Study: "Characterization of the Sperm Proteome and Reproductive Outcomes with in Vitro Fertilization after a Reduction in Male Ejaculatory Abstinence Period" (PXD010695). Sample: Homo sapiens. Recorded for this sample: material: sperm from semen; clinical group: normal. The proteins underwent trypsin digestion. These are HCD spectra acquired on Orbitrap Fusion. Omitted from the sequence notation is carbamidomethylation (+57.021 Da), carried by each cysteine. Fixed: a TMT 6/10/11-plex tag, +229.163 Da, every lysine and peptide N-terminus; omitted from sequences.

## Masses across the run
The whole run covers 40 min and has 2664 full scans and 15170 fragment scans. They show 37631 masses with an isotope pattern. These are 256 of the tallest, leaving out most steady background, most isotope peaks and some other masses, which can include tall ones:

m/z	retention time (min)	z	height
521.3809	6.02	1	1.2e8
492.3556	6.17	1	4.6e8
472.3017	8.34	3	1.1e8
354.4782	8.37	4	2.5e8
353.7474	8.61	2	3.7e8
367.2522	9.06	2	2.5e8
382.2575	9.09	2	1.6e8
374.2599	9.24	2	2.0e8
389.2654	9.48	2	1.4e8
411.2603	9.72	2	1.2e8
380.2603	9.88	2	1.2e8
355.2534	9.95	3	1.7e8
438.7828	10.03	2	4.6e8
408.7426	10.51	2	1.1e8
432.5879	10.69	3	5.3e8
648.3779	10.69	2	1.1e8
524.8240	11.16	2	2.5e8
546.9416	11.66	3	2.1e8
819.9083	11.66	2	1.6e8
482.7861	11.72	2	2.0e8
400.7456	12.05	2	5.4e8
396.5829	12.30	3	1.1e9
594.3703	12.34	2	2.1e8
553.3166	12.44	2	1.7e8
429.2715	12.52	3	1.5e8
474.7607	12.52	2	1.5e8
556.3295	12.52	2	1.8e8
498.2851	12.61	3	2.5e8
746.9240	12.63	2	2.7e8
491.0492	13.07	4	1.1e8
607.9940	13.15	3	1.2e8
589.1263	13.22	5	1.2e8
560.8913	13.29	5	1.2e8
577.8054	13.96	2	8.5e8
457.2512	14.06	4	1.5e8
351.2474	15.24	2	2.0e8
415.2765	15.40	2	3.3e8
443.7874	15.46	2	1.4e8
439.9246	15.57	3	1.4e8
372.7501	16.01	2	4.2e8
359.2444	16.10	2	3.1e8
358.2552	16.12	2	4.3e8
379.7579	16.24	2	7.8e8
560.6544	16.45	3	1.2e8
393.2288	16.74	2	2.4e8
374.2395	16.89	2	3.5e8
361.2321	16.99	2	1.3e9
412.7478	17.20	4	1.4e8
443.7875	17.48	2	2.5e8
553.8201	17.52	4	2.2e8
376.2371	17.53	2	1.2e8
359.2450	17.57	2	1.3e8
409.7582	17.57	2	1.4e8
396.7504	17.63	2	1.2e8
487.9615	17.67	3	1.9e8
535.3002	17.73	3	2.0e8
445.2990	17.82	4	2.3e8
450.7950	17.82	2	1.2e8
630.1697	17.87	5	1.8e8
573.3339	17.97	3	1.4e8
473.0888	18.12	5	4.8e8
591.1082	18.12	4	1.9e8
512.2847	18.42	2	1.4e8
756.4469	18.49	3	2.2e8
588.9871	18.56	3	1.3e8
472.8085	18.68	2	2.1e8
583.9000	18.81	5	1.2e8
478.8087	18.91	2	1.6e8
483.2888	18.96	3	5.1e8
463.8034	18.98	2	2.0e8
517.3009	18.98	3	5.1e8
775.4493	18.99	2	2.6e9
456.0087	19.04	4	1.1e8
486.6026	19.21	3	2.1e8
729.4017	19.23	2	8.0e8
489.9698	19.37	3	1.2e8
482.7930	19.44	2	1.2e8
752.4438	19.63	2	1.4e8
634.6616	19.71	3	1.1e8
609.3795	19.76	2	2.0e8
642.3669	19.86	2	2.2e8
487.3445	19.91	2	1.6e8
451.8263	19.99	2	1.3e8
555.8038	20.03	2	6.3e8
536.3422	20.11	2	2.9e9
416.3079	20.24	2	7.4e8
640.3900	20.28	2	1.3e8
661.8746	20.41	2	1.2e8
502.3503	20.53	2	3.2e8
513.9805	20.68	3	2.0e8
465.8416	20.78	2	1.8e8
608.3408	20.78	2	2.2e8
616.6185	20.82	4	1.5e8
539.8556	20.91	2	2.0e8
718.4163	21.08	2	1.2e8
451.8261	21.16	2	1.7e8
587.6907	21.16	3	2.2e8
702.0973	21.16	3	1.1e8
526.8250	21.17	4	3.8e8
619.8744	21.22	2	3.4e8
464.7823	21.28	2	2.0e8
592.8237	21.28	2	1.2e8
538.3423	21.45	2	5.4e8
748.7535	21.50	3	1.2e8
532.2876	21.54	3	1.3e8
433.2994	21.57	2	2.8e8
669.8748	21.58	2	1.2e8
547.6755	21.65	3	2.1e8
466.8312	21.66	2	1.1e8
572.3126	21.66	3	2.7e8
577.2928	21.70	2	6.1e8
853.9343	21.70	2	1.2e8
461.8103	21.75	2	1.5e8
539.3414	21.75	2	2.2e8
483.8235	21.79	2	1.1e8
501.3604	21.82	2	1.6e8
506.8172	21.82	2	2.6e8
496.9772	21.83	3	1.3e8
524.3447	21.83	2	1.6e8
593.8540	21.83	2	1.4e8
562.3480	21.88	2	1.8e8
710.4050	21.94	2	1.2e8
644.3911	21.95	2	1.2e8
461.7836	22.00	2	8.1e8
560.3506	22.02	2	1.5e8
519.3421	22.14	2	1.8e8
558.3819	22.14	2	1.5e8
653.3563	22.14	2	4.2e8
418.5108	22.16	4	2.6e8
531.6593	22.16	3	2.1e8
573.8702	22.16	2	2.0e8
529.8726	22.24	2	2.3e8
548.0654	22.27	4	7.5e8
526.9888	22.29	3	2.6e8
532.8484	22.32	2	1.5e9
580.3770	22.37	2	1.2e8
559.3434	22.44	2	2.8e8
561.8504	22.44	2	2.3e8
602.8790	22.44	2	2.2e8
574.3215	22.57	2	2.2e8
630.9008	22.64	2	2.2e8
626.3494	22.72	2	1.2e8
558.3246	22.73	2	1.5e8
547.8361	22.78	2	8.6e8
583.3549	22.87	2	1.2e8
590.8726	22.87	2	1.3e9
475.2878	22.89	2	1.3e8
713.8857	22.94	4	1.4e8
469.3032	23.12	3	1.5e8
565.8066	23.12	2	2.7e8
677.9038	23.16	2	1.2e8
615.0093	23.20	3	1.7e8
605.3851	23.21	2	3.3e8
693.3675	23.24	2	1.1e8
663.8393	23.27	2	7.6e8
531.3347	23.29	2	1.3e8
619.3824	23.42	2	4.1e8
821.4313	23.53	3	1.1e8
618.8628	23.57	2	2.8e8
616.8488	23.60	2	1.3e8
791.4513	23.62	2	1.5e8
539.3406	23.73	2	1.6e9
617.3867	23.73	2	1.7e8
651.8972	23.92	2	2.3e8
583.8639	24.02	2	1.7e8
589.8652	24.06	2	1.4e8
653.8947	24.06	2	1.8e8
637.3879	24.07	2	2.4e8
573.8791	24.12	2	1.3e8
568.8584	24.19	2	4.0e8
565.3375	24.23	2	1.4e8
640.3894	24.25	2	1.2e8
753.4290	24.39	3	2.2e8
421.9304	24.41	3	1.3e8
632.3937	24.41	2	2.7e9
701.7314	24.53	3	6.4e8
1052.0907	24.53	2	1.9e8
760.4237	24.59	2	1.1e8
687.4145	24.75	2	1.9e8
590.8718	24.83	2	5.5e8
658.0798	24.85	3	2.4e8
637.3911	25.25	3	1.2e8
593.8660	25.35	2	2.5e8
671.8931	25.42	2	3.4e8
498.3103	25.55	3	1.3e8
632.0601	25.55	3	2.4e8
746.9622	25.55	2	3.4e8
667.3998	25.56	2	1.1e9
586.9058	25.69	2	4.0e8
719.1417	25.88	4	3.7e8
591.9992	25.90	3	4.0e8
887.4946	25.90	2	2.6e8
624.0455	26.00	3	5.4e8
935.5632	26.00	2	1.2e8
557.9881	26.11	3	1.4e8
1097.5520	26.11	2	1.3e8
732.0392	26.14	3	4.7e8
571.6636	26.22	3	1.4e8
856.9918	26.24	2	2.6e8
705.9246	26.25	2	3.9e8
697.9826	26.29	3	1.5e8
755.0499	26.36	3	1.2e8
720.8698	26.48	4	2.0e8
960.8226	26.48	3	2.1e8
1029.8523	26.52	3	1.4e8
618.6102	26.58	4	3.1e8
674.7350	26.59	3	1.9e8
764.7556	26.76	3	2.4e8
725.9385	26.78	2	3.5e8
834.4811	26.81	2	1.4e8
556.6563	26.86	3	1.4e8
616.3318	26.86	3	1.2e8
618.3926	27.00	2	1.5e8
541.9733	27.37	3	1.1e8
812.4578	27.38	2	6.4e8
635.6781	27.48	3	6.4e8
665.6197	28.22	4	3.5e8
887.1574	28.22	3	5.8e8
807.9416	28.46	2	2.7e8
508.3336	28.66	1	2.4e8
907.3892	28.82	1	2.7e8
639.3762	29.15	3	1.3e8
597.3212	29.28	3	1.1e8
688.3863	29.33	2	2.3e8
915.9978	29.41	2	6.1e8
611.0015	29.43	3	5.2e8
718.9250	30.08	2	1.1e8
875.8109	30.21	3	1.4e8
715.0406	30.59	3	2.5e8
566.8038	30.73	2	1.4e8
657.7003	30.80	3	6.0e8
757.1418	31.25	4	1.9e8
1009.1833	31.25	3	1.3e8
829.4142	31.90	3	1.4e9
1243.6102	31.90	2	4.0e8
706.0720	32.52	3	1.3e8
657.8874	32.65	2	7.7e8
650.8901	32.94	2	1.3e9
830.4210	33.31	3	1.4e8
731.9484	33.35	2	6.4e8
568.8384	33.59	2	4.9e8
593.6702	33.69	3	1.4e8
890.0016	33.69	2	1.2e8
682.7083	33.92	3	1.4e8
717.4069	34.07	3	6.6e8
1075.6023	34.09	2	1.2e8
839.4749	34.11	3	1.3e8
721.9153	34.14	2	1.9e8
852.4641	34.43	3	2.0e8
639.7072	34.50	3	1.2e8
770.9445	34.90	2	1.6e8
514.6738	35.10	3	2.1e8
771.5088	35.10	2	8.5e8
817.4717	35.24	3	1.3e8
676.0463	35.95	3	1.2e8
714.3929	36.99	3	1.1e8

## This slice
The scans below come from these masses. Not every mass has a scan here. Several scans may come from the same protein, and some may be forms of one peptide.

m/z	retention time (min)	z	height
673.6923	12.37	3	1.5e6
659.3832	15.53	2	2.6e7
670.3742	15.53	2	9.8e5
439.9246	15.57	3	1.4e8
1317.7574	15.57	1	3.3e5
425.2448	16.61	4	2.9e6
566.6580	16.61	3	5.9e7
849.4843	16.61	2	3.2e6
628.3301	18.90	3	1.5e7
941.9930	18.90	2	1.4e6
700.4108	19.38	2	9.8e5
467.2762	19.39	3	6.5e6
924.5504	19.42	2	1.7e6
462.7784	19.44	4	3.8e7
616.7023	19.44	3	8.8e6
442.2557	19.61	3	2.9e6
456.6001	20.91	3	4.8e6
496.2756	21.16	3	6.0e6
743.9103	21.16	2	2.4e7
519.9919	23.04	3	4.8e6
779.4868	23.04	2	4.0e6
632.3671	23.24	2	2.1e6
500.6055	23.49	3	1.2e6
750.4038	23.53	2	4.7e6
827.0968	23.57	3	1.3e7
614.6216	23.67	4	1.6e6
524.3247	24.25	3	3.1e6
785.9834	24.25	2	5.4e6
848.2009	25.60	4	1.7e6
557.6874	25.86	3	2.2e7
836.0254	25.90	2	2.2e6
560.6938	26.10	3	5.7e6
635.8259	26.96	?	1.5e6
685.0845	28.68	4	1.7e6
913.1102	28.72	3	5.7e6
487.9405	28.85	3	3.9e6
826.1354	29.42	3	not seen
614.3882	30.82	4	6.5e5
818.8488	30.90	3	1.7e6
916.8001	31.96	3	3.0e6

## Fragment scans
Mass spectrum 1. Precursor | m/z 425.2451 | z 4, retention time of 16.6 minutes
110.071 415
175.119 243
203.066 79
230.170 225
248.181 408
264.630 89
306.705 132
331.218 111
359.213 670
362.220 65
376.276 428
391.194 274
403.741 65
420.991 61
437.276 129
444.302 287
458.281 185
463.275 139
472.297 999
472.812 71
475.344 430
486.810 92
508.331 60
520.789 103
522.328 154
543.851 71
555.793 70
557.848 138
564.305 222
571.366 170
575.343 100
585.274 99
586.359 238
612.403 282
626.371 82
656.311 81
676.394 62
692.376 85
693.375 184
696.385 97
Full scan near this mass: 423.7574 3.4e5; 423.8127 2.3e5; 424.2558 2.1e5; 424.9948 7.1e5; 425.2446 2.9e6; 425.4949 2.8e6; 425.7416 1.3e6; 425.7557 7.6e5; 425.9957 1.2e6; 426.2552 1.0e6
Plausible peptides:
  ELVSDANQHVK, probability 99%
From: Serine/threonine-protein phosphatase 2A 65 kDa regulatory subunit A alpha isoform (PPP2R1A, P30153)
Explained peaks:
H immonium 110.071
int SD 203.066
whole tag 230.170
y3^2 306.705
a1 331.218
b1 359.213
y4-NH3^2 362.220
y1 376.276
parent-NH3^4 420.991
a2 444.302
y6^2 463.275
b2 472.297
y2 475.344
y7^2 520.789
y8-NH3^2 555.793
y8^2 564.305
b3 571.366
y3 612.403

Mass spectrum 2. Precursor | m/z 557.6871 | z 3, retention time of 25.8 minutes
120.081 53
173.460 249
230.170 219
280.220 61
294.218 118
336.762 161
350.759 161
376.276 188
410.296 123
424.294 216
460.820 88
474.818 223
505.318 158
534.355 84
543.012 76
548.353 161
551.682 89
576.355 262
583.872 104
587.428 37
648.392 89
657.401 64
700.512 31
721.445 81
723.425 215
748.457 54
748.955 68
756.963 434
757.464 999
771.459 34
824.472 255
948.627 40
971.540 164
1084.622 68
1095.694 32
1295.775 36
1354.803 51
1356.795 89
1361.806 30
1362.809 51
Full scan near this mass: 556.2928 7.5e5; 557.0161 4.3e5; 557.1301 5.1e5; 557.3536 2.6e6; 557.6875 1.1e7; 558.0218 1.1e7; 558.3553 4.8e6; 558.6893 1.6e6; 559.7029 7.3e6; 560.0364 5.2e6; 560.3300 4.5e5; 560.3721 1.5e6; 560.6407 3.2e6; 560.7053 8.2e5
Plausible peptides:
  KIFTFAEK, probability 99%
From: Tyrosine--tRNA ligase, cytoplasmic (YARS1, P54577)
Explained peaks:
F immonium 120.081
whole tag 230.170
b1^2 294.218
b2^2 350.759
y1 376.276
b3^2 424.294
b4^2 474.818
y2 505.318
b5^2 548.353
parent-H2O^3 551.682
y3 576.355
b6^2 583.872
b1 587.428
b7^2 648.392
b2 700.512
y4 723.425
y5 824.472
b4 948.627
y6 971.540
y7 1084.622
b5 1095.694
b7 1295.775

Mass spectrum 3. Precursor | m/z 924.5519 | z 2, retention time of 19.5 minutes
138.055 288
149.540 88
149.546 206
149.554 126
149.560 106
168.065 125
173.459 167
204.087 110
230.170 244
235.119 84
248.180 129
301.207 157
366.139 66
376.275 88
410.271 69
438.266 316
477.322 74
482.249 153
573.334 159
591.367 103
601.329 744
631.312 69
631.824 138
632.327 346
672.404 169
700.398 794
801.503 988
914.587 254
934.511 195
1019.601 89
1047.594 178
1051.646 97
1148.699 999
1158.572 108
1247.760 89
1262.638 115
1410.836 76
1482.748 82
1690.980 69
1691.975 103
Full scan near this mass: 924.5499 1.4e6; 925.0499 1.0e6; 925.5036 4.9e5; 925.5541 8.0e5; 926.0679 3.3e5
Plausible peptides:
  AHYVPHLPINTK, probability 99%
From: Stabilizer of axonemal microtubules 1 (SAXO1, Q8IYX7)
Explained peaks:
whole tag 230.170
int PH 235.119
b1 301.207
y1 376.275
a2 410.271
b2 438.266
y2 477.322
a3 573.334
y3 591.367
b3 601.329
a4 672.404
b4 700.398
y5 801.503
y6 914.587
b6 934.511
a7 1019.601
b7 1047.594
y7 1051.646
y8 1148.699
y9 1247.760
y10 1410.836

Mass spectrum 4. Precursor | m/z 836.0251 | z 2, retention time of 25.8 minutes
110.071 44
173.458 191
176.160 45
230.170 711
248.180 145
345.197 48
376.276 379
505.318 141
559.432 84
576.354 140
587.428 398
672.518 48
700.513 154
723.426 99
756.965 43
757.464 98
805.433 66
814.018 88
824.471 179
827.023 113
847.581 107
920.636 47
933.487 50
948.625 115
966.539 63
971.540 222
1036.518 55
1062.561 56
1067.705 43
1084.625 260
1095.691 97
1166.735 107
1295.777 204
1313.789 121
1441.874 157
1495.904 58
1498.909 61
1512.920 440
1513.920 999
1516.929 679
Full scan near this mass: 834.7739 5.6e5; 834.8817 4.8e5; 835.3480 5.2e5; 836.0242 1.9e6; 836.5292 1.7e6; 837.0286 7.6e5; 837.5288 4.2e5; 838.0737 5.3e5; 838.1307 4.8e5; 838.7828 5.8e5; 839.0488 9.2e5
Same neutral mass as scan 2, in a different charge state and at about the same time. Recurring here: scan 2's b7, y1, y2, y3, y4, y5, y6 and y7.
Plausible peptides:
  KIFTFAEK, probability 99%
From: Tyrosine--tRNA ligase, cytoplasmic (YARS1, P54577)
Explained peaks:
whole tag 230.170
y1 376.276
y2 505.318
a1 559.432
y3 576.354
b1 587.428
a2 672.518
b2 700.513
y4 723.426
y5 824.471
parent-H2O^2 827.023
b3 847.581
a4 920.636
b4 948.625
y6 971.540
a5 1067.705
y7 1084.625
b5 1095.691
b6 1166.735
b7 1295.777

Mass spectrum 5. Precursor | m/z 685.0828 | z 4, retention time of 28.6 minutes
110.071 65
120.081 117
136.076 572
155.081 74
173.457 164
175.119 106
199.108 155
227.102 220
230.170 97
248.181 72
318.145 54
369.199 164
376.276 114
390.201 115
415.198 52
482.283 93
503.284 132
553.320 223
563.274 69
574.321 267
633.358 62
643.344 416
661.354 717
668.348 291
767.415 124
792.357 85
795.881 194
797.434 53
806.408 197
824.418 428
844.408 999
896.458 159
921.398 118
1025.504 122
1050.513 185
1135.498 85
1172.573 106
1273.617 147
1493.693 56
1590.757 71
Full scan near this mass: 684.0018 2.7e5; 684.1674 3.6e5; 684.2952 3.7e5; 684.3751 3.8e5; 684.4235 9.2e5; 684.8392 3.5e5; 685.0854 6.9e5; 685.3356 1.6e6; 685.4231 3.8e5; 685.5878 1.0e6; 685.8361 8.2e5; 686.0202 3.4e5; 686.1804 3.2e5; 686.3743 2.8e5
Plausible peptides:
  CLASYPEPPGYTFEEVDALGHR, probability 99%
From: Stabilizer of axonemal microtubules 1 (SAXO1, Q8IYX7)
Explained peaks:
H immonium 110.071
F immonium 120.081
Y immonium 136.076
int PG 155.081
y1 175.119
int PE-CO 199.108
int PE 227.102
whole tag 230.170
int PGY 318.145
y3 369.199
b1 390.201
int PPGY 415.198
y4 482.283
b2 503.284
y5 553.320
y15^3 563.274
b3 574.321
a4 633.358
b4-H2O 643.344
b4 661.354
y6 668.348
y7 767.415
y14^2 795.881
b5-H2O 806.408
b5 824.418
y15^2 844.408
y8 896.458
y9 1025.504
b7 1050.513
y10 1172.573
y11 1273.617
y13 1493.693
y14 1590.757

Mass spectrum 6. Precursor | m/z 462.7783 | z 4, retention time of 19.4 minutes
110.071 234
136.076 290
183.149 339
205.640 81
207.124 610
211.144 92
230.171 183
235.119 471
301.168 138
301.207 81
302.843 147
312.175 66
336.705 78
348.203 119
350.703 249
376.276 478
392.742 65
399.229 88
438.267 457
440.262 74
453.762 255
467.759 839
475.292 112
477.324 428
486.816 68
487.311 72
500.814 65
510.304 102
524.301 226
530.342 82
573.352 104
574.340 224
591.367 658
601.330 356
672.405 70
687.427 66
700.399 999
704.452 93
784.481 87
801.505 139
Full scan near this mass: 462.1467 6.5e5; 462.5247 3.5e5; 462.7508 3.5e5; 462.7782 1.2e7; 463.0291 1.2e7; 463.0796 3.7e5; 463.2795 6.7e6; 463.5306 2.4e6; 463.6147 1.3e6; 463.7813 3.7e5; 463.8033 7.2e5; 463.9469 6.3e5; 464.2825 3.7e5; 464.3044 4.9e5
The same neutral mass as scan 3, at another charge and at about the same time. Shared peaks include scan 3's b1, b2, b3, b4, y1, y2, y3 and y5.
Plausible peptides:
  AHYVPHLPINTK, probability 99%
From: Stabilizer of axonemal microtubules 1 (SAXO1, Q8IYX7)
Explained peaks:
H immonium 110.071
Y immonium 136.076
int LP-CO 183.149
int PH-CO 207.124
int LP 211.144
whole tag 230.171
int PH 235.119
b3^2 301.168
b1 301.207
b6^3 312.175
int PHL 348.203
b4^2 350.703
y1 376.276
y5-NH3^2 392.742
b5^2 399.229
b2 438.267
b6^2 467.759
y2 477.324
b7^2 524.301
y3-H2O 573.352
y3-NH3 574.340
y3 591.367
b3 601.330
a4 672.405
y4-NH3 687.427
b4 700.399
y4 704.452
y5-NH3 784.481
y5 801.505

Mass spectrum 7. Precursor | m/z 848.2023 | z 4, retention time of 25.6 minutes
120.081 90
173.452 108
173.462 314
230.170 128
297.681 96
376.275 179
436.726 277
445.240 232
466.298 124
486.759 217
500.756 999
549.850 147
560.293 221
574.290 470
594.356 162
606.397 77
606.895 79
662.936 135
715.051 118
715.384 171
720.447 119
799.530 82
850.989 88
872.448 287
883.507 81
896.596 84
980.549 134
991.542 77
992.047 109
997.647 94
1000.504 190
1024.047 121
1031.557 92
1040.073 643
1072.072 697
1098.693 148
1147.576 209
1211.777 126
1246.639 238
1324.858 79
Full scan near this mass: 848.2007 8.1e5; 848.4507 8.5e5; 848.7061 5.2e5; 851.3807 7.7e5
Plausible peptides:
  VHQYDQFVPSEENM[+15.9949]DLLTTYKK selected as M+1, probability 98%
From: Stabilizer of axonemal microtubules 1 (SAXO1, Q8IYX7)
Explained peaks:
F immonium 120.081
whole tag 230.170
b3^2 297.681
y1 376.275
b5^2 436.726
b2 466.298
b6^2 500.756
y5^2 549.850
b7^2 574.290
b3 594.356
y6^2 606.397
y6^2 isotope 606.895
y7^2 662.936
y14^3 715.051
y14^3 isotope 715.384
y8^2 720.447
y10^2 850.989
b5 872.448
y3 896.596
y4 997.647
b6 1000.504
y14-CH4SO^2 1040.073
y14^2 1072.072
y5 1098.693
b7 1147.576
y6 1211.777
b8 1246.639
y7 1324.858

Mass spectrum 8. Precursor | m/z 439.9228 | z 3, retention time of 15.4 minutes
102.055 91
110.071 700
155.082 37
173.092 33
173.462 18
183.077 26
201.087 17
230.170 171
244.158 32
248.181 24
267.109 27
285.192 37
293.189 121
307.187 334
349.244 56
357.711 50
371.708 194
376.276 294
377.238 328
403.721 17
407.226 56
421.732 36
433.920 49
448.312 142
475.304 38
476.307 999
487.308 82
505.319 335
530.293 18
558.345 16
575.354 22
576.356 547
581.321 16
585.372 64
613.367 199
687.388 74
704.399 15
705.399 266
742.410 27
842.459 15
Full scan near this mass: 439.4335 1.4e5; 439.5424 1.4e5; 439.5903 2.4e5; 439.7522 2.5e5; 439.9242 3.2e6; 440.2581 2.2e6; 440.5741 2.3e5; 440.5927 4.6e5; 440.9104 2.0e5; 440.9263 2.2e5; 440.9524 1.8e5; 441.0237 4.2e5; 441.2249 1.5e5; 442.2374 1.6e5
Plausible peptides:
  FVHEAEK, probability 99%
From: Stabilizer of axonemal microtubules 1 (SAXO1, Q8IYX7)
Explained peaks:
E immonium 102.055
H immonium 110.071
int EA-CO 173.092
int EA-H2O 183.077
int EA 201.087
whole tag 230.170
y2-H2O^2 244.158
int HE 267.109
b3^2 307.187
a1 349.244
b4^2 371.708
y1 376.276
b1 377.238
b5^2 407.226
y5^2 421.732
parent-H2O^3 433.920
a2 448.312
b2 476.307
y2-H2O 487.308
y2 505.319
y3-H2O 558.345
y3 576.356
a3 585.372
b3 613.367
y4-H2O 687.388
y4 705.399
b4 742.410
y5 842.459

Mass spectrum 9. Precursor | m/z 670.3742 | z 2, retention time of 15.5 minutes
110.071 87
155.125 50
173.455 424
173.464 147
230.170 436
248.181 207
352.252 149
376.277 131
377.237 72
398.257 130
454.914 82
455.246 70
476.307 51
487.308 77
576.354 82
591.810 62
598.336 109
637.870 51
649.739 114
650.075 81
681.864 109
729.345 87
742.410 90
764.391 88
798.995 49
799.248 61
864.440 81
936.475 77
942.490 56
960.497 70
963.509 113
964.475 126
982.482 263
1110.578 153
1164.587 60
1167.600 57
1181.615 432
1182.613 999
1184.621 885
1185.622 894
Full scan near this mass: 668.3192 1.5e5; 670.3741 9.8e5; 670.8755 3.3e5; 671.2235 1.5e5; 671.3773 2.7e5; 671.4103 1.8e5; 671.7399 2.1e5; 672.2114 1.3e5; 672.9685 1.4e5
Plausible peptides:
  FVHEAEK + a sodium ion in place of a proton (+21.982 Da) (site open), probability 40%
From: Stabilizer of axonemal microtubules 1 (SAXO1, Q8IYX7), if the peptide is right
Explained peaks:
H immonium 110.071
whole tag 230.170
y1 376.277
b1 377.237
b2 476.307
y3 598.336
b4 742.410
y5 864.440
a6 936.475
y6 963.509
b6 964.475

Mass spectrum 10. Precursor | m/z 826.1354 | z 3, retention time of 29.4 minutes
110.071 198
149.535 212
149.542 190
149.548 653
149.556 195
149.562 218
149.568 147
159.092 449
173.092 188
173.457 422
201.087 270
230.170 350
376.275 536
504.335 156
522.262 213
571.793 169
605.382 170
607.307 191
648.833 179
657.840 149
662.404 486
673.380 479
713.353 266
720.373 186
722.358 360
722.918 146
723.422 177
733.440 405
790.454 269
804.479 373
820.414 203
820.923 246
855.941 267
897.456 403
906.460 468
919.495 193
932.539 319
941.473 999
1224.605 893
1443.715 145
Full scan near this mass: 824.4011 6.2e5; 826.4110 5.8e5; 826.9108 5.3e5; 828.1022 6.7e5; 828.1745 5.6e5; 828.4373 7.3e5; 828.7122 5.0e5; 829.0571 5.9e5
Plausible peptides:
  NKEVTWEVLEGEVEK, probability 90%
From: Lupus La protein (SSB, P05455)
Explained peaks:
W immonium 159.092
whole tag 230.170
y1 376.275
b7^2 673.380
b8^2 722.918
b8^2 isotope 723.422
y4 733.440
y5 790.454
y6 919.495

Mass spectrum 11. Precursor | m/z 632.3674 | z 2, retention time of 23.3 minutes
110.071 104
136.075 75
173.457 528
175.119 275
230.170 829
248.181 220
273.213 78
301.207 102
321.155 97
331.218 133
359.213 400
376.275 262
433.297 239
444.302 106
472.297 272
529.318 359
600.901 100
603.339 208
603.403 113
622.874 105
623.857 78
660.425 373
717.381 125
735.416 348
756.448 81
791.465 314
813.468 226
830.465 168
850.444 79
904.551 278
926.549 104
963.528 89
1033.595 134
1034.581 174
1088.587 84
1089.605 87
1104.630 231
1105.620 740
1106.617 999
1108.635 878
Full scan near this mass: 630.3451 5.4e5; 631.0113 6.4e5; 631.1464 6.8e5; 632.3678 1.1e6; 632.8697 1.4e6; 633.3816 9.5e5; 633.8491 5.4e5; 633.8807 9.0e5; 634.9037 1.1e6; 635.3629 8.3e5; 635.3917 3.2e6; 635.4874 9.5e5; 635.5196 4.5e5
Plausible peptides:
  ALDVQGIYR, probability 99%
From: GEM-interacting protein (GMIP, Q9P107)
Explained peaks:
Y immonium 136.075
y1 175.119
whole tag 230.170
a1 273.213
b1 301.207
y2-NH3 321.155
b3 529.318
parent-NH3^2 623.857
y6 735.416
b5 756.448
b6 813.468
y7 850.444
b7 926.549
y8 963.528
b8 1089.605
Probably mixed in: ELMGGIGK, charge 2, m/z 631.88; its peaks: y1 376.275, y2 433.297, b2 472.297, b3 603.339, y4 603.403, y5 660.425, b5 717.381, y6 791.465, b6 830.465, y7 904.551

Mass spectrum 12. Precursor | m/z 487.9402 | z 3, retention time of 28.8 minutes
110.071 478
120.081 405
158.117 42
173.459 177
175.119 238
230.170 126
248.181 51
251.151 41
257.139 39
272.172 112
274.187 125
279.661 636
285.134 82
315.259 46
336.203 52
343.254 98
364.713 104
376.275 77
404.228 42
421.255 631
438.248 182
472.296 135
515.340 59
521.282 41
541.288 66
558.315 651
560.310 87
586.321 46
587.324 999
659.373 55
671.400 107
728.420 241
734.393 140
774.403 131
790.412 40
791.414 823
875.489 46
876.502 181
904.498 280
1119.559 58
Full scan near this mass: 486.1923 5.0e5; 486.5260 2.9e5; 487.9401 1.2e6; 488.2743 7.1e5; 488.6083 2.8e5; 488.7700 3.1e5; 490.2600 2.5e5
Plausible peptides:
  IEDFGLHFVR, probability 99%
From: Inositol polyphosphate 5-phosphatase K (INPP5K, Q9BT40)
Explained peaks:
H immonium 110.071
F immonium 120.081
y1 175.119
whole tag 230.170
int LH 251.151
int HF-CO 257.139
y2 274.187
y4^2 279.661
int HF 285.134
a1 315.259
y5^2 336.203
b1 343.254
y6^2 364.713
y3-NH3 404.228
y3 421.255
y7^2 438.248
b2 472.296
b7^2 521.282
y4-NH3 541.288
y4 558.315
b3 587.324
y5 671.400
y6 728.420
b4 734.393
b5 791.414
y7 875.489
a6 876.502
b6 904.498
y9 1119.559

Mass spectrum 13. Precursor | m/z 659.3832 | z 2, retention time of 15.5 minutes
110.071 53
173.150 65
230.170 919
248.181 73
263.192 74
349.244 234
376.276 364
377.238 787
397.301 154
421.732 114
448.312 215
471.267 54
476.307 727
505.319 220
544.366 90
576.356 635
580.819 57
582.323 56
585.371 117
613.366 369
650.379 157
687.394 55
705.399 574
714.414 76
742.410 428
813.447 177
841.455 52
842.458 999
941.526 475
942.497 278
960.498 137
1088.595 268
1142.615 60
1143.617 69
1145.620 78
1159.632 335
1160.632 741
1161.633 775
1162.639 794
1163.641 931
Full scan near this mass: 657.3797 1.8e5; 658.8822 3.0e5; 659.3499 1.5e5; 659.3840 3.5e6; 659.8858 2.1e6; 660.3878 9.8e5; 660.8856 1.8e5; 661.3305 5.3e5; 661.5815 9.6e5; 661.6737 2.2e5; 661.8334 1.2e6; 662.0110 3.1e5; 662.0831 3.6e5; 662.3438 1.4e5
Same neutral mass as scan 8, at another charge and at about the same time. Recurring here: that scan's b3, b4, y1, y2, y3, y4, y5 and y5^2.
Plausible peptides:
  FVHEAEK, probability 99%
From: Stabilizer of axonemal microtubules 1 (SAXO1, Q8IYX7)
Explained peaks:
H immonium 110.071
whole tag 230.170
a1 349.244
y1 376.276
b1 377.238
y5^2 421.732
a2 448.312
y6^2 471.267
b2 476.307
y2 505.319
y3 576.356
a3 585.371
b3 613.366
parent-H2O^2 650.379
y4-H2O 687.394
y4 705.399
a4 714.414
b4 742.410
b5 813.447
y5 842.458
y6 941.526
b6 942.497

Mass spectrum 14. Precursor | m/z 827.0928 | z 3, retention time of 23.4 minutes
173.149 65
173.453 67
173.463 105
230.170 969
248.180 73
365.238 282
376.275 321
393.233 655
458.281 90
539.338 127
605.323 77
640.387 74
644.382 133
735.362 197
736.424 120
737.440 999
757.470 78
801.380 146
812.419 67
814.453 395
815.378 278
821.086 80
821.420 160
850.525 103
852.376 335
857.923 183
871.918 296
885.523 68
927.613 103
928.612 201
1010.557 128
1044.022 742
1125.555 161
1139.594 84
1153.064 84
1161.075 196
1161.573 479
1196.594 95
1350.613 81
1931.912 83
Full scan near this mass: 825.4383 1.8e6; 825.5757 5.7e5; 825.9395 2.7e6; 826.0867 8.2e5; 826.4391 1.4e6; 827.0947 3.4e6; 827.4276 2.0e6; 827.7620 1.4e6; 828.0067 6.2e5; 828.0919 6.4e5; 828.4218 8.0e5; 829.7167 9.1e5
Plausible peptides:
  YPCSDKMECLPTYK, probability 99%
From: Stabilizer of axonemal microtubules 1 (SAXO1, Q8IYX7)
Explained peaks:
whole tag 230.170
a1 365.238
y1 376.275
b1 393.233
y2 539.338
b6^2 605.323
y3 640.387
b8^2 735.362
y4 737.440
y9^2 814.453
b9^2 815.378
parent-H2O^3 821.086
parent-NH3^3 821.420
y5 850.525
b5 852.376
b10^2 871.918
y6 1010.557
y13^2 1044.022
y7 1139.594

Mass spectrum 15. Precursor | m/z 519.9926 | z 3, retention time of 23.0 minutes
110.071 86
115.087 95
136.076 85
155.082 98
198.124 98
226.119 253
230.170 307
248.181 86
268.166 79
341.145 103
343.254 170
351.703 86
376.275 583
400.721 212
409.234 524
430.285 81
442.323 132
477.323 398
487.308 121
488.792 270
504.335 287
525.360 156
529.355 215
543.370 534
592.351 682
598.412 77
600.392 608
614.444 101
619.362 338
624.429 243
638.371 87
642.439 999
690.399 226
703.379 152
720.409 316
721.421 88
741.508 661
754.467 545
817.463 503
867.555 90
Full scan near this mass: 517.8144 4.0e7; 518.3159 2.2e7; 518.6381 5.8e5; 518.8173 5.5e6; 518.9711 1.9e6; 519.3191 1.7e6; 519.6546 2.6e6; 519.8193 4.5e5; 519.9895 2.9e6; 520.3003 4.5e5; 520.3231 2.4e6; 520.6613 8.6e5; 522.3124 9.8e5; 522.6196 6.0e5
Plausible peptides:
  IVTVVPQDTK, probability 99%
From: Elongator complex protein 1 (ELP1, O95163)
Explained peaks:
int PQ-CO 198.124
int PQ 226.119
whole tag 230.170
int PQD 341.145
b1 343.254
y4-H2O^2 351.703
y1 376.275
y5-NH3^2 400.721
y5^2 409.234
b2 442.323
y2 477.323
b3-H2O 525.360
b3 543.370
y3 592.351
a4 614.444
b4-H2O 624.429
b4 642.439
y4-NH3 703.379
y4 720.409
b5 741.508
y5 817.463

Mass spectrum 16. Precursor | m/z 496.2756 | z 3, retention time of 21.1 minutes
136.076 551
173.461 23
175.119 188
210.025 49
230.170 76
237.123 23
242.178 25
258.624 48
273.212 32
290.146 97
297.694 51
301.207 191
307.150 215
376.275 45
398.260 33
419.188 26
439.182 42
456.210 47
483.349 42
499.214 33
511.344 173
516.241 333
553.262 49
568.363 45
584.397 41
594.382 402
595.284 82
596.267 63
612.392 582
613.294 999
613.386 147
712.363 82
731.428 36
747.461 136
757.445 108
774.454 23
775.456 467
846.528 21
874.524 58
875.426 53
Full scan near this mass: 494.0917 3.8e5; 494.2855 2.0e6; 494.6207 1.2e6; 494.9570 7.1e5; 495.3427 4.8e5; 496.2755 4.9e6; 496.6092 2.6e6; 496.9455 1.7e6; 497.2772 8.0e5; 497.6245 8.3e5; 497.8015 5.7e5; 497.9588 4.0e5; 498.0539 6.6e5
Plausible peptides:
  APITYVPPEDR, probability 99%
From: Stabilizer of axonemal microtubules 1 (SAXO1, Q8IYX7)
Explained peaks:
Y immonium 136.076
y1 175.119
whole tag 230.170
y4^2 258.624
a1 273.212
y2 290.146
b1 301.207
y5^2 307.150
b2 398.260
y3 419.188
int PPED 439.182
a3 483.349
y4-NH3 499.214
b3 511.344
y4 516.241
a4 584.397
b4-H2O 594.382
y5-H2O 595.284
y5-NH3 596.267
b4 612.392
y5 613.294
y6 712.363
a5 747.461
b5-H2O 757.445
b5 775.456
a6 846.528
b6 874.524
y7 875.426

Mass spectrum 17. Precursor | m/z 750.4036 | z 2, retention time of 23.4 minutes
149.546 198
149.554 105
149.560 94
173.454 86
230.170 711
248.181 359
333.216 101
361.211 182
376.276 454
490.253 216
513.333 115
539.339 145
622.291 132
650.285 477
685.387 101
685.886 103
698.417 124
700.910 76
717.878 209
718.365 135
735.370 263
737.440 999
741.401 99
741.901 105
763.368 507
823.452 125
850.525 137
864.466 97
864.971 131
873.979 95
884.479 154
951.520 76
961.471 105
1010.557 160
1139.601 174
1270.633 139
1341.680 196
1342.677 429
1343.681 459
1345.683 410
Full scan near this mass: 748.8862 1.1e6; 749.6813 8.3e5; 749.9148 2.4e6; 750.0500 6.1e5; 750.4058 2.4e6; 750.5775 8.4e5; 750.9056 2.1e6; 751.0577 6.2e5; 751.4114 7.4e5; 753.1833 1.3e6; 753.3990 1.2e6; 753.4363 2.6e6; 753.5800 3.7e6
Against scan 14, the neutral mass is about 979.46 Da lighter. Shared peaks include that scan's y1, y2, y4, y5, y6 and y7.
Plausible peptides:
  MECLPTYK, probability 99%
From: Stabilizer of axonemal microtubules 1 (SAXO1, Q8IYX7)
Explained peaks:
whole tag 230.170
a1 333.216
b1 361.211
y1 376.276
b2 490.253
y2 539.339
a3 622.291
b3 650.285
a4 735.370
y4 737.440
parent-H2O^2 741.401
parent-H2O^2 isotope 741.901
b4 763.368
y5 850.525
b6 961.471
y6 1010.557
y7 1139.601

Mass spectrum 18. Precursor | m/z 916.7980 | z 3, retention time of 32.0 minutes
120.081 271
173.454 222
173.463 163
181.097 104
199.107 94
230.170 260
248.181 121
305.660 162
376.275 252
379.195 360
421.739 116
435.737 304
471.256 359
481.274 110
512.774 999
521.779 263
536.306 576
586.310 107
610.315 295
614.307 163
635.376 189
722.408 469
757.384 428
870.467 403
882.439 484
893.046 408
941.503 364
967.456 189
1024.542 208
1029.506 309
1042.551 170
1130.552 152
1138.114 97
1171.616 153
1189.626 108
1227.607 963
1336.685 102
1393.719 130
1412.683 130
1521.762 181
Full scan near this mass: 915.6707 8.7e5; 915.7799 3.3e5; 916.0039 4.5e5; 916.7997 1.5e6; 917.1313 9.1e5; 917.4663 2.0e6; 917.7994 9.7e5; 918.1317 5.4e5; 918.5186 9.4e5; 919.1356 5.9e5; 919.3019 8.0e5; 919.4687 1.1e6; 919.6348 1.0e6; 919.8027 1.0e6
Plausible peptides:
  NHEFIATFFGQPTFCSVCK, probability 99%
From: Protein kinase C delta type (PRKCD, Q05655)
Explained peaks:
F immonium 120.081
int PT-H2O 181.097
int PT 199.107
whole tag 230.170
b3^2 305.660
y1 376.275
b4^2 379.195
b5^2 435.737
b6^2 471.256
b2 481.274
b7-H2O^2 512.774
b7^2 521.779
y2 536.306
b8-H2O^2 586.310
b3 610.315
y8^2 614.307
y3 635.376
y4 722.408
b4 757.384
b5 870.467
y5 882.439
b6 941.503
b7-H2O 1024.542
y6 1029.506
b7 1042.551
y7 1130.552
b8-H2O 1171.616
b8 1189.626
y8 1227.607
b9 1336.685
b10 1393.719
y10 1412.683
b11 1521.762

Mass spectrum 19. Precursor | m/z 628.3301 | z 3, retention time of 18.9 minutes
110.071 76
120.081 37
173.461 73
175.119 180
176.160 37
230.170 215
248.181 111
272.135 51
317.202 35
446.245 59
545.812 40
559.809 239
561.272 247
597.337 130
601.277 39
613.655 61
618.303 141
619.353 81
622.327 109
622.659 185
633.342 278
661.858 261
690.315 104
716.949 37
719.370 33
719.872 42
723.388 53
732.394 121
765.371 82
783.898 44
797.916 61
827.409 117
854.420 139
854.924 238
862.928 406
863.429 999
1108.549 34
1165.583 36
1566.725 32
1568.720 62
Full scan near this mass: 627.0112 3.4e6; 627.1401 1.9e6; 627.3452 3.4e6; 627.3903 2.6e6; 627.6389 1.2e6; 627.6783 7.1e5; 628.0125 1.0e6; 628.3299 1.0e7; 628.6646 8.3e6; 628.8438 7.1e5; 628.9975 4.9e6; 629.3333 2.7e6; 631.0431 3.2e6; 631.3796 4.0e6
Plausible peptides:
  SEDEAKFPTMNR, probability 99%
From: Protein kinase C delta type (PRKCD, Q05655)
Explained peaks:
F immonium 120.081
y1 175.119
whole tag 230.170
y2-NH3 272.135
b1 317.202
b2 446.245
b6^2 559.809
b3 561.272
y8^2 597.337
y5-NH3 601.277
y5 618.303
parent-H2O^3 622.327
parent-NH3^3 622.659
b7^2 633.342
y9^2 661.858
b4 690.315
y10^2 719.370
y10^2 isotope 719.872
b9-H2O^2 723.388
b9^2 732.394
y6 765.371
y11^2 783.898
b10^2 797.916

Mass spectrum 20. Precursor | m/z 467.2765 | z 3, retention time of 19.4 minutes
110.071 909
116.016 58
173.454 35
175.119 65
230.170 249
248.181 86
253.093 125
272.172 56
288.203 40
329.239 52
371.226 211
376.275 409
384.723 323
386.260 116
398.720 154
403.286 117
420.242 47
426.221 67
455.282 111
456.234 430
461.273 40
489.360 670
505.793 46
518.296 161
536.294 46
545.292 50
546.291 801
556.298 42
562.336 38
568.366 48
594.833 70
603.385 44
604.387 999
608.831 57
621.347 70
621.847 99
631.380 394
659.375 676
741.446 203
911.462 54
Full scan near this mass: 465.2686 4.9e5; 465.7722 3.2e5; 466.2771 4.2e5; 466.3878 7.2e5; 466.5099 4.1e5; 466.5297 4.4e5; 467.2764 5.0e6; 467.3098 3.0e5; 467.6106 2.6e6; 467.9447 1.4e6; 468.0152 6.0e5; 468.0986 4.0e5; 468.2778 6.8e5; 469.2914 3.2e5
Plausible peptides:
  VGCLHDLK, probability 99%
From: Protein PTHB1 (BBS9, Q3SYG4)
Explained peaks:
H immonium 110.071
whole tag 230.170
int HD 253.093
b1 329.239
y4^2 371.226
y1 376.275
b2 386.260
b5^2 398.720
b6^2 456.234
parent-H2O^3 461.273
y2 489.360
a3 518.296
y7^2 536.294
b3 546.291
y3 604.387
a4 631.380
b4 659.375
y4 741.446
b6 911.462

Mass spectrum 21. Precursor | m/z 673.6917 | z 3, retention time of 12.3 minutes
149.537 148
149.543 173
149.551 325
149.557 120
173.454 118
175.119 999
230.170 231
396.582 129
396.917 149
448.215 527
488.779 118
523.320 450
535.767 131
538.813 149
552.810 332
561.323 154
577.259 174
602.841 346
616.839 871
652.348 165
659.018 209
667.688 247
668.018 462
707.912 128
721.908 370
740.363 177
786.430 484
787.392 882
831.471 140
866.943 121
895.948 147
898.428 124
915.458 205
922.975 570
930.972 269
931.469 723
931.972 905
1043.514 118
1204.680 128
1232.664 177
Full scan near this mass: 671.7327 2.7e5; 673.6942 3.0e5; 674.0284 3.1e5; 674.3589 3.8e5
Plausible peptides:
  GPRPPNQQQPIEGTDR, probability 99%
From: Y-box-binding protein 2 (YBX2, Q9Y2T7)
Explained peaks:
y1 175.119
whole tag 230.170
y4 448.215
b7^2 488.779
b3-NH3 523.320
b8^2 552.810
y5 577.259
b9^2 616.839
parent-H2O^3 667.688
parent-NH3^3 668.018
b11^2 721.908
y13^2 740.363
b12^2 786.430
y7 787.392
b6-NH3 831.471
y15^2 866.943
y8-NH3 898.428
y8 915.458
b15^2 922.975
y9 1043.514
a9 1204.680
b9 1232.664

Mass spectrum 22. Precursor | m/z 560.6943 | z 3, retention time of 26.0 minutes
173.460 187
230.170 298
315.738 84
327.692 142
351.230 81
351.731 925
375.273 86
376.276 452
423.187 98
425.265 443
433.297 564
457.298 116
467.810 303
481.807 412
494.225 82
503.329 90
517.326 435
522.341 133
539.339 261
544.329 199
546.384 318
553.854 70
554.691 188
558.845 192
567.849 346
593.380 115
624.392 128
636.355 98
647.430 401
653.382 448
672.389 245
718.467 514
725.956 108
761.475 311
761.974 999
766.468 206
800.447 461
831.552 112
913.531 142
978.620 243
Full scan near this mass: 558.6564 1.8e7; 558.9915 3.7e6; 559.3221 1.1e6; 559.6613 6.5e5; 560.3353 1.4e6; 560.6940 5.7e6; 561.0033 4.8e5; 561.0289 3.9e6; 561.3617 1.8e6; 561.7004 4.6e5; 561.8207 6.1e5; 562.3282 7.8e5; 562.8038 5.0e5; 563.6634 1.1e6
Plausible peptides:
  KDKMGGK, probability 85%
From: Dynein axonemal assembly factor 19 (DNAAF19, Q8IW40)
Explained peaks:
whole tag 230.170
b2^2 351.731
y1 376.276
y2 433.297
parent-H2O^3 554.691
b5^2 624.392
y5 978.620

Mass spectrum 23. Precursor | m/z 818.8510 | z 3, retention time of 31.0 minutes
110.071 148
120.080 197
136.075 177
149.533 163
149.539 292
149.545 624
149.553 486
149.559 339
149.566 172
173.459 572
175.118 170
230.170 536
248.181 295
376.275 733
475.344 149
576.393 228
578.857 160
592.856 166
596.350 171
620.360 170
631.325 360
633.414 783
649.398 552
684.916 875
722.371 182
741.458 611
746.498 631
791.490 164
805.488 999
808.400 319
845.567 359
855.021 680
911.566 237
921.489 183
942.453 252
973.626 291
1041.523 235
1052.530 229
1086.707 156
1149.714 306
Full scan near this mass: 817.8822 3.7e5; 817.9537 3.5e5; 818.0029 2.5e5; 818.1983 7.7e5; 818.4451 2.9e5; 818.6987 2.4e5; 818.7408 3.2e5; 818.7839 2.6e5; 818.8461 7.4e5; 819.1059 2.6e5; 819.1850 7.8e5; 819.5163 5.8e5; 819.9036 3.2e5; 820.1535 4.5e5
Plausible peptides:
  SQADKPVLAIQVLGTVK, probability 99%
From: Y-box-binding protein 2 (YBX2, Q9Y2T7)
Explained peaks:
whole tag 230.170
y1 376.275
y2 475.344
y3 576.393
b7^2 592.856
b4 631.325
y4 633.414
b8^2 649.398
b9^2 684.916
b10^2 741.458
y5 746.498
b11^2 805.488
y6 845.567
b12^2 855.021
b13^2 911.566
y7 973.626
y8 1086.707

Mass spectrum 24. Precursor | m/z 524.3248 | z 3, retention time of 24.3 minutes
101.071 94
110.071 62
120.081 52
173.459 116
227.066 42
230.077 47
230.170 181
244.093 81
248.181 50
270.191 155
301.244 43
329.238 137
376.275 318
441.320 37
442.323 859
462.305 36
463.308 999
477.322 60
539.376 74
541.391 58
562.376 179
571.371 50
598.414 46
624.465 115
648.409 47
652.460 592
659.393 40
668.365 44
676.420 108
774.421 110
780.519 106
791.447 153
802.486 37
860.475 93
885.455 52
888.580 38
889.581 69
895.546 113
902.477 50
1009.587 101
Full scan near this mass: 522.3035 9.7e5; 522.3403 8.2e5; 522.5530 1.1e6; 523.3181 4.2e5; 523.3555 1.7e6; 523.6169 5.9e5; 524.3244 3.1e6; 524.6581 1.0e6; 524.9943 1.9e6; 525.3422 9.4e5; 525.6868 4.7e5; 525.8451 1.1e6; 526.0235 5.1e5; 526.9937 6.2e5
Plausible peptides:
  VLPIQDNVSK, probability 99%
From: Protein FAM114A2 (FAM114A2, Q9NRY5)
Explained peaks:
Q immonium 101.071
int DN 230.077
whole tag 230.170
int QD 244.093
a1 301.244
b1 329.238
y1 376.275
b2 442.323
y2 463.308
b3 539.376
y3 562.376
a4 624.465
b4 652.460
y4-NH3 659.393
y4 676.420
y5-NH3 774.421
b5 780.519
y5 791.447
b6 895.546
y6-NH3 902.477
b7 1009.587

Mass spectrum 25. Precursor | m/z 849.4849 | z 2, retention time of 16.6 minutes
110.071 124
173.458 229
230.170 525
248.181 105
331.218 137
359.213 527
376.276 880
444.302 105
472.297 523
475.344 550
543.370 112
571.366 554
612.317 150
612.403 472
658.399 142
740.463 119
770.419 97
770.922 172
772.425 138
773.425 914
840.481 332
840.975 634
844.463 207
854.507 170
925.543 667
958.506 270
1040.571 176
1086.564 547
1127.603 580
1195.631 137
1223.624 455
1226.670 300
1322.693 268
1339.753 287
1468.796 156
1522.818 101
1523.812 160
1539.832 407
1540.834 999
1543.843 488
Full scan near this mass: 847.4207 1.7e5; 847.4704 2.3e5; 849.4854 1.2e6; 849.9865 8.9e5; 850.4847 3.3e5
The same neutral mass as scan 1, at another charge and at about the same time. Recurring here: that scan's b1, b2, b3, y1, y2 and y3.
Plausible peptides:
  ELVSDANQHVK, probability 99%
From: Serine/threonine-protein phosphatase 2A 65 kDa regulatory subunit A alpha isoform (PPP2R1A, P30153)
Explained peaks:
H immonium 110.071
whole tag 230.170
a1 331.218
b1 359.213
y1 376.276
a2 444.302
b2 472.297
y2 475.344
a3 543.370
b3 571.366
b9^2 612.317
y3 612.403
b4 658.399
y4 740.463
b5 773.425
parent-H2O^2 840.481
parent-NH3^2 840.975
b6 844.463
y5 854.507
y6 925.543
b7 958.506
y7 1040.571
b8 1086.564
y8 1127.603
a9 1195.631
b9 1223.624
y9 1226.670
b10 1322.693
y10 1339.753

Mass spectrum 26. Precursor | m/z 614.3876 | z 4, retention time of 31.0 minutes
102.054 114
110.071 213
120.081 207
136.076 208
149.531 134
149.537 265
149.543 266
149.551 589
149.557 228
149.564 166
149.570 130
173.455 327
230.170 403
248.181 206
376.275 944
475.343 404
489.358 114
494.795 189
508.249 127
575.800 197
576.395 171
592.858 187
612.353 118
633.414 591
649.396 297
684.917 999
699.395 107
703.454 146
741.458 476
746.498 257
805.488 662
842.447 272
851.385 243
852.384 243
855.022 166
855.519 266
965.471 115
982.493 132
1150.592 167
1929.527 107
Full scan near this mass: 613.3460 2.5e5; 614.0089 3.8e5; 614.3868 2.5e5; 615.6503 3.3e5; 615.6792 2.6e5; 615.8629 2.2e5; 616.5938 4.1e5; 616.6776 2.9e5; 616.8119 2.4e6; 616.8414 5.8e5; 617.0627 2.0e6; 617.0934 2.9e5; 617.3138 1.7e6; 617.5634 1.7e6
The same neutral mass as scan 23, in a different charge state and at about the same time. Recurring here: that scan's b10^2, b11^2, b12^2, y1, y2, y3, y4 and y5.
Plausible peptides:
  SQADKPVLAIQVLGTVK, probability 99%
From: Y-box-binding protein 2 (YBX2, Q9Y2T7)
Explained peaks:
whole tag 230.170
y1 376.275
y2 475.343
b5^2 494.795
y3 576.395
b7^2 592.858
y4 633.414
b8^2 649.396
b9^2 684.917
b10^2 741.458
y5 746.498
b11^2 805.488
b12^2 855.022
b12^2 isotope 855.519

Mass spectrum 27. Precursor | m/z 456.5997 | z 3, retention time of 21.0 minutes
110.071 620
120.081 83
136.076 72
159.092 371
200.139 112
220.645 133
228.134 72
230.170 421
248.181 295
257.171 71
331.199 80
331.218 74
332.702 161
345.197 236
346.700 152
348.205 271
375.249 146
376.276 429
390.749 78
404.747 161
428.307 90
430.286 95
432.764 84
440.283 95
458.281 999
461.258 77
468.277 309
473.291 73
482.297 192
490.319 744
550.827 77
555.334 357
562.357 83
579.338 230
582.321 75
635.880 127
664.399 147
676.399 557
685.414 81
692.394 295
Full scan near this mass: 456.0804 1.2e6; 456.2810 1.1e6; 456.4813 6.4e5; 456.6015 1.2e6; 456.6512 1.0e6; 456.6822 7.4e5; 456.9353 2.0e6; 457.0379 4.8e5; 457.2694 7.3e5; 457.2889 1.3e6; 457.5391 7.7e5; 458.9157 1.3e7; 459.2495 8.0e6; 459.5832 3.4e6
Plausible peptides:
  DLPHWNK, probability 99%
From: Ribonucleoside-diphosphate reductase subunit M2 B (RRM2B, Q7LG56)
Explained peaks:
H immonium 110.071
W immonium 159.092
whole tag 230.170
b1 345.197
b4^2 346.700
int LPH 348.205
y1 376.276
a2 430.286
b2 458.281
y2-NH3 473.291
y2 490.319
b3 555.334
a4 664.399
y3 676.399
b4 692.394

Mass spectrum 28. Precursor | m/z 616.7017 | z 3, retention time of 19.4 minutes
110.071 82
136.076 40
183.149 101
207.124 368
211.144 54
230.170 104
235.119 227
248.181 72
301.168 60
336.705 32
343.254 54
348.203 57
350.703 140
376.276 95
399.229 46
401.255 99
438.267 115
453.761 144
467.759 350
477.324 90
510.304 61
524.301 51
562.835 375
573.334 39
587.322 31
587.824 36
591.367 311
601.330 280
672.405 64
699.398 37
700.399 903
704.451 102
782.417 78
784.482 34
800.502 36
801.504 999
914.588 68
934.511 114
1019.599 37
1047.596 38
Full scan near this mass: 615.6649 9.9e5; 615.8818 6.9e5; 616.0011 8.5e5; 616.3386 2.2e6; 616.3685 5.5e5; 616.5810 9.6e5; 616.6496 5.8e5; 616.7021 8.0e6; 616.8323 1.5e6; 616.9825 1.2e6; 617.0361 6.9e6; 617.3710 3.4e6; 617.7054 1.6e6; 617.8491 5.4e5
The same neutral mass as scan 6, in a different charge state and at about the same time. Recurring here: that scan's b5^2, b6^2, b7^2, y1, y2, y3, y4 and y5.
Plausible peptides:
  AHYVPHLPINTK, probability 99%
From: Stabilizer of axonemal microtubules 1 (SAXO1, Q8IYX7)
Explained peaks:
H immonium 110.071
Y immonium 136.076
int LP-CO 183.149
int PH-CO 207.124
int LP 211.144
whole tag 230.170
int PH 235.119
b3^2 301.168
int PHL 348.203
b4^2 350.703
y1 376.276
b5^2 399.229
y5^2 401.255
b2 438.267
b6^2 467.759
y2 477.324
b7^2 524.301
a3 573.334
y3 591.367
b3 601.330
a4 672.405
b4 700.399
y4 704.451
y5-NH3 784.482
y5 801.504
y6 914.588
b6 934.511
a7 1019.599
b7 1047.596

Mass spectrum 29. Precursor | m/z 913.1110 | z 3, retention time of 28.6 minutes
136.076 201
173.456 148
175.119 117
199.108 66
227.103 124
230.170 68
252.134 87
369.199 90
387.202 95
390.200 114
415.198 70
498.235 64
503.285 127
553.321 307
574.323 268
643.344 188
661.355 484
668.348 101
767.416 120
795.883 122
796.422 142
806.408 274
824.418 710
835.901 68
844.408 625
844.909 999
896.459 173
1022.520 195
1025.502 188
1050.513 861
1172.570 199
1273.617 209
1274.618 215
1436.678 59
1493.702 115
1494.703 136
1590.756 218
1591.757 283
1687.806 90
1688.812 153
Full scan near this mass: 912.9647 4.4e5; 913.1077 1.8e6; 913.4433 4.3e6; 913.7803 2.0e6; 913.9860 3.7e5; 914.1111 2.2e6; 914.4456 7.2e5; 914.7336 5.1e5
Same neutral mass as scan 5, at another charge and at about the same time. The peaks in common include that scan's y8, y9, y10, y11, y13, y14, y14^2 and y15^2.
Plausible peptides:
  CLASYPEPPGYTFEEVDALGHR, probability 99%
From: Stabilizer of axonemal microtubules 1 (SAXO1, Q8IYX7)
Explained peaks:
Y immonium 136.076
y1 175.119
int PE-CO 199.108
int PE 227.103
whole tag 230.170
int PPG 252.134
y3 369.199
b1 390.200
int PPGY 415.198
b2 503.285
y5 553.321
b3 574.323
b4-H2O 643.344
b4 661.355
y6 668.348
y7 767.416
y14^2 795.883
a5 796.422
b5-H2O 806.408
b5 824.418
y15-NH3^2 835.901
y15^2 844.408
y15^2 isotope 844.909
y8 896.459
a7 1022.520
y9 1025.502
b7 1050.513
y10 1172.570
y11 1273.617
y11 isotope 1274.618
y12 1436.678
y13 1493.702
y13 isotope 1494.703
y14 1590.756
y14 isotope 1591.757
y15 1687.806
y15 isotope 1688.812

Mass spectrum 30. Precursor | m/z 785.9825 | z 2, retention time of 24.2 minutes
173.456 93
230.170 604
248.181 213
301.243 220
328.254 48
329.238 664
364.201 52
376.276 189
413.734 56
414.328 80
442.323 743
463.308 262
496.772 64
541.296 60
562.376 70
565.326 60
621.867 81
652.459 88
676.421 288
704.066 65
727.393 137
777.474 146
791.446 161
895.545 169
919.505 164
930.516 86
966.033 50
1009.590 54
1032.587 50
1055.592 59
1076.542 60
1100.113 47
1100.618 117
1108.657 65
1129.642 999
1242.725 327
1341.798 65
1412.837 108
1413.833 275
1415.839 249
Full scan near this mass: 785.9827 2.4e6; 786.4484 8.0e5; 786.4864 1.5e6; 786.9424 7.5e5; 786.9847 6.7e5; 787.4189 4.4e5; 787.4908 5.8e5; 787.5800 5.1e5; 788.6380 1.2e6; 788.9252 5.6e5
Same neutral mass as scan 24, at another charge and at about the same time. Recurring here: scan 24's b4, b6, b7, y1, y2, y3, y4 and y5.
Plausible peptides:
  VLPIQDNVSK, probability 99%
From: Protein FAM114A2 (FAM114A2, Q9NRY5)
Explained peaks:
whole tag 230.170
a1 301.243
b1 329.238
y1 376.276
a2 414.328
b2 442.323
y2 463.308
y3 562.376
y8^2 565.326
y9^2 621.867
b4 652.459
y4 676.421
parent-NH3^2 777.474
y5 791.446
b6 895.545
y6 919.505
b7 1009.590
y7 1032.587
b8 1108.657
y8 1129.642
y9 1242.725

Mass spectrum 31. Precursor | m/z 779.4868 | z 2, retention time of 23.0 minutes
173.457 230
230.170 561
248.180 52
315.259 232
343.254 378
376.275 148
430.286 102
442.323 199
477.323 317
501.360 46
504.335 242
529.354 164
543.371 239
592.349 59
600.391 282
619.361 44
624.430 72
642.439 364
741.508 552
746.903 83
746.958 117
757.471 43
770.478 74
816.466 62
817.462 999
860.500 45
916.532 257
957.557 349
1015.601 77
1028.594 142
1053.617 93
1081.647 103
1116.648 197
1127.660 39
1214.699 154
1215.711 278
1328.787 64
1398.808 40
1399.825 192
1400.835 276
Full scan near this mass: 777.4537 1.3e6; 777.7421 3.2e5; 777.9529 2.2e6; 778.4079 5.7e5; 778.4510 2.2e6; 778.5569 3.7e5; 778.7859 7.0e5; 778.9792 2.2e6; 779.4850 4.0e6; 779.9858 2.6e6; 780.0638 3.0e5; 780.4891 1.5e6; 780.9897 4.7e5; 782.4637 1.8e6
The same neutral mass as scan 15, at another charge and at about the same time. The peaks in common include that scan's b2, b3, b4, b5, y1, y2, y3 and y5.
Plausible peptides:
  IVTVVPQDTK, probability 99%
From: Elongator complex protein 1 (ELP1, O95163)
Explained peaks:
whole tag 230.170
a1 315.259
b1 343.254
y1 376.275
b2 442.323
y2 477.323
b3 543.371
y3 592.349
b4-H2O 624.430
b4 642.439
b5 741.508
parent-H2O^2 770.478
y5 817.462
y6 916.532
y7 1015.601
b8 1081.647
y8 1116.648
y9 1215.711

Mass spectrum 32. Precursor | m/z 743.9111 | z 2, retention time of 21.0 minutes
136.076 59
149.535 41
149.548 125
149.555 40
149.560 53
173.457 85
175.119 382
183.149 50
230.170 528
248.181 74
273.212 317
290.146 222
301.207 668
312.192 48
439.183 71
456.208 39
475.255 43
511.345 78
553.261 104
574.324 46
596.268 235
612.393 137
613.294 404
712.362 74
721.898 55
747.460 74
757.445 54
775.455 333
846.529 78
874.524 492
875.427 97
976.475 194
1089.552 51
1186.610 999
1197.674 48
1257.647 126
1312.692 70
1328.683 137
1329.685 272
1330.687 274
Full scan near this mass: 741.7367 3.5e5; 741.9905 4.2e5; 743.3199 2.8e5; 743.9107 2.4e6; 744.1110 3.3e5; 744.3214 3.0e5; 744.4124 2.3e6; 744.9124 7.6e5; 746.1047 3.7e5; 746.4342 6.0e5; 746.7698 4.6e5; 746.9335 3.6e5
The same neutral mass as scan 16, in a different charge state and at about the same time. Recurring here: that scan's b4, b5, b6, y1, y2, y5, y6 and y7.
Plausible peptides:
  APITYVPPEDR, probability 99%
From: Stabilizer of axonemal microtubules 1 (SAXO1, Q8IYX7)
Explained peaks:
Y immonium 136.076
y1 175.119
whole tag 230.170
a1 273.212
y2 290.146
b1 301.207
int PIT 312.192
int PPED 439.183
int PITY 475.255
b3 511.345
int PITYV 574.324
y5-NH3 596.268
b4 612.393
y5 613.294
y6 712.362
a5 747.460
b5-H2O 757.445
b5 775.455
a6 846.529
b6 874.524
y7 875.427
y8 976.475
y9 1089.552
y10 1186.610
b9 1197.674
b10 1312.692

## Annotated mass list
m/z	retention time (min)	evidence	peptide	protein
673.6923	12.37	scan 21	GPRPPNQQQPIEGTDR	YBX2
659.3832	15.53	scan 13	FVHEAEK	SAXO1
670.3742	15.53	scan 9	FVHEAEK + a sodium ion in place of a proton (+21.982 Da) (site open) (only a guess)	SAXO1, if the peptide is right
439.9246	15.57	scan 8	FVHEAEK	SAXO1
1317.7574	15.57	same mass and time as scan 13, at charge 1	FVHEAEK	SAXO1
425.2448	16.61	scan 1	ELVSDANQHVK	PPP2R1A
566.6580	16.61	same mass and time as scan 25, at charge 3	ELVSDANQHVK	PPP2R1A
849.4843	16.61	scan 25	ELVSDANQHVK	PPP2R1A
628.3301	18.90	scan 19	SEDEAKFPTMNR	PRKCD
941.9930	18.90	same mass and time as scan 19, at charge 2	SEDEAKFPTMNR	PRKCD
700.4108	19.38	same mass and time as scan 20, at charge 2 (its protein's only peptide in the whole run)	VGCLHDLK	BBS9 (rests on one peptide)
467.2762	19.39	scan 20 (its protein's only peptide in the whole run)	VGCLHDLK	BBS9 (rests on one peptide)
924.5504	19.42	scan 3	AHYVPHLPINTK	SAXO1
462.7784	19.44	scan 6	AHYVPHLPINTK	SAXO1
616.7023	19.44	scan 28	AHYVPHLPINTK	SAXO1
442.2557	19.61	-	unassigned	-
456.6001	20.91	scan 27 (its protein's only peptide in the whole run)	DLPHWNK	RRM2B (rests on one peptide)
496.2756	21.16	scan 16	APITYVPPEDR	SAXO1
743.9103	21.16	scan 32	APITYVPPEDR	SAXO1
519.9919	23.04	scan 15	IVTVVPQDTK	ELP1
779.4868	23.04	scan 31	IVTVVPQDTK	ELP1
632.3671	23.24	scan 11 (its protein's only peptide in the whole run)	ALDVQGIYR	GMIP (rests on one peptide)
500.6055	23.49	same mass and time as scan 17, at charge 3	MECLPTYK	SAXO1
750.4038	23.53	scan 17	MECLPTYK	SAXO1
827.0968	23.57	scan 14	YPCSDKMECLPTYK	SAXO1
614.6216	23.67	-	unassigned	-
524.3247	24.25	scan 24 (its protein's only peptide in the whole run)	VLPIQDNVSK	FAM114A2 (rests on one peptide)
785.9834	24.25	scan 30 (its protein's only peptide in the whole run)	VLPIQDNVSK	FAM114A2 (rests on one peptide)
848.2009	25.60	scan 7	VHQYDQFVPSEENM[+15.9949]DLLTTYKK selected as M+1	SAXO1
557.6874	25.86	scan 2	KIFTFAEK	YARS1
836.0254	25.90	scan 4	KIFTFAEK	YARS1
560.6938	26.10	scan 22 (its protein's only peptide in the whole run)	KDKMGGK	DNAAF19 (rests on one peptide)
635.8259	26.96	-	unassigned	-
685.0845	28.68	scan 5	CLASYPEPPGYTFEEVDALGHR	SAXO1
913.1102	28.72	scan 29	CLASYPEPPGYTFEEVDALGHR	SAXO1
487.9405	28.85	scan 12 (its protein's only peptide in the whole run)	IEDFGLHFVR	INPP5K (rests on one peptide)
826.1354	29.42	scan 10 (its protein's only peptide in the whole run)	NKEVTWEVLEGEVEK	SSB (rests on one peptide)
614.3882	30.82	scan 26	SQADKPVLAIQVLGTVK	YBX2
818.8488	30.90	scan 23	SQADKPVLAIQVLGTVK	YBX2
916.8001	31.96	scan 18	NHEFIATFFGQPTFCSVCK	PRKCD

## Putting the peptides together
- Scans 3, 5, 6, 7, 8, 13, 14, 16, 17, 28, 29 and 32: 7 peptides of Stabilizer of axonemal microtubules 1 (SAXO1, Q8IYX7). These scans cover residues 86-107, 127-140, 220-226, 290-300, 376-387 and 420-441 of its 474 residues. Scan 9 may belong here too.
- Scans 18 and 19: 2 peptides of Protein kinase C delta type (PRKCD, Q05655). These scans cover residues 133-144 and 158-176 of its 676 residues.
- Scans 21, 23 and 26: 2 peptides of Y-box-binding protein 2 (YBX2, Q9Y2T7). These scans cover residues 83-99 and 237-252 of its 364 residues.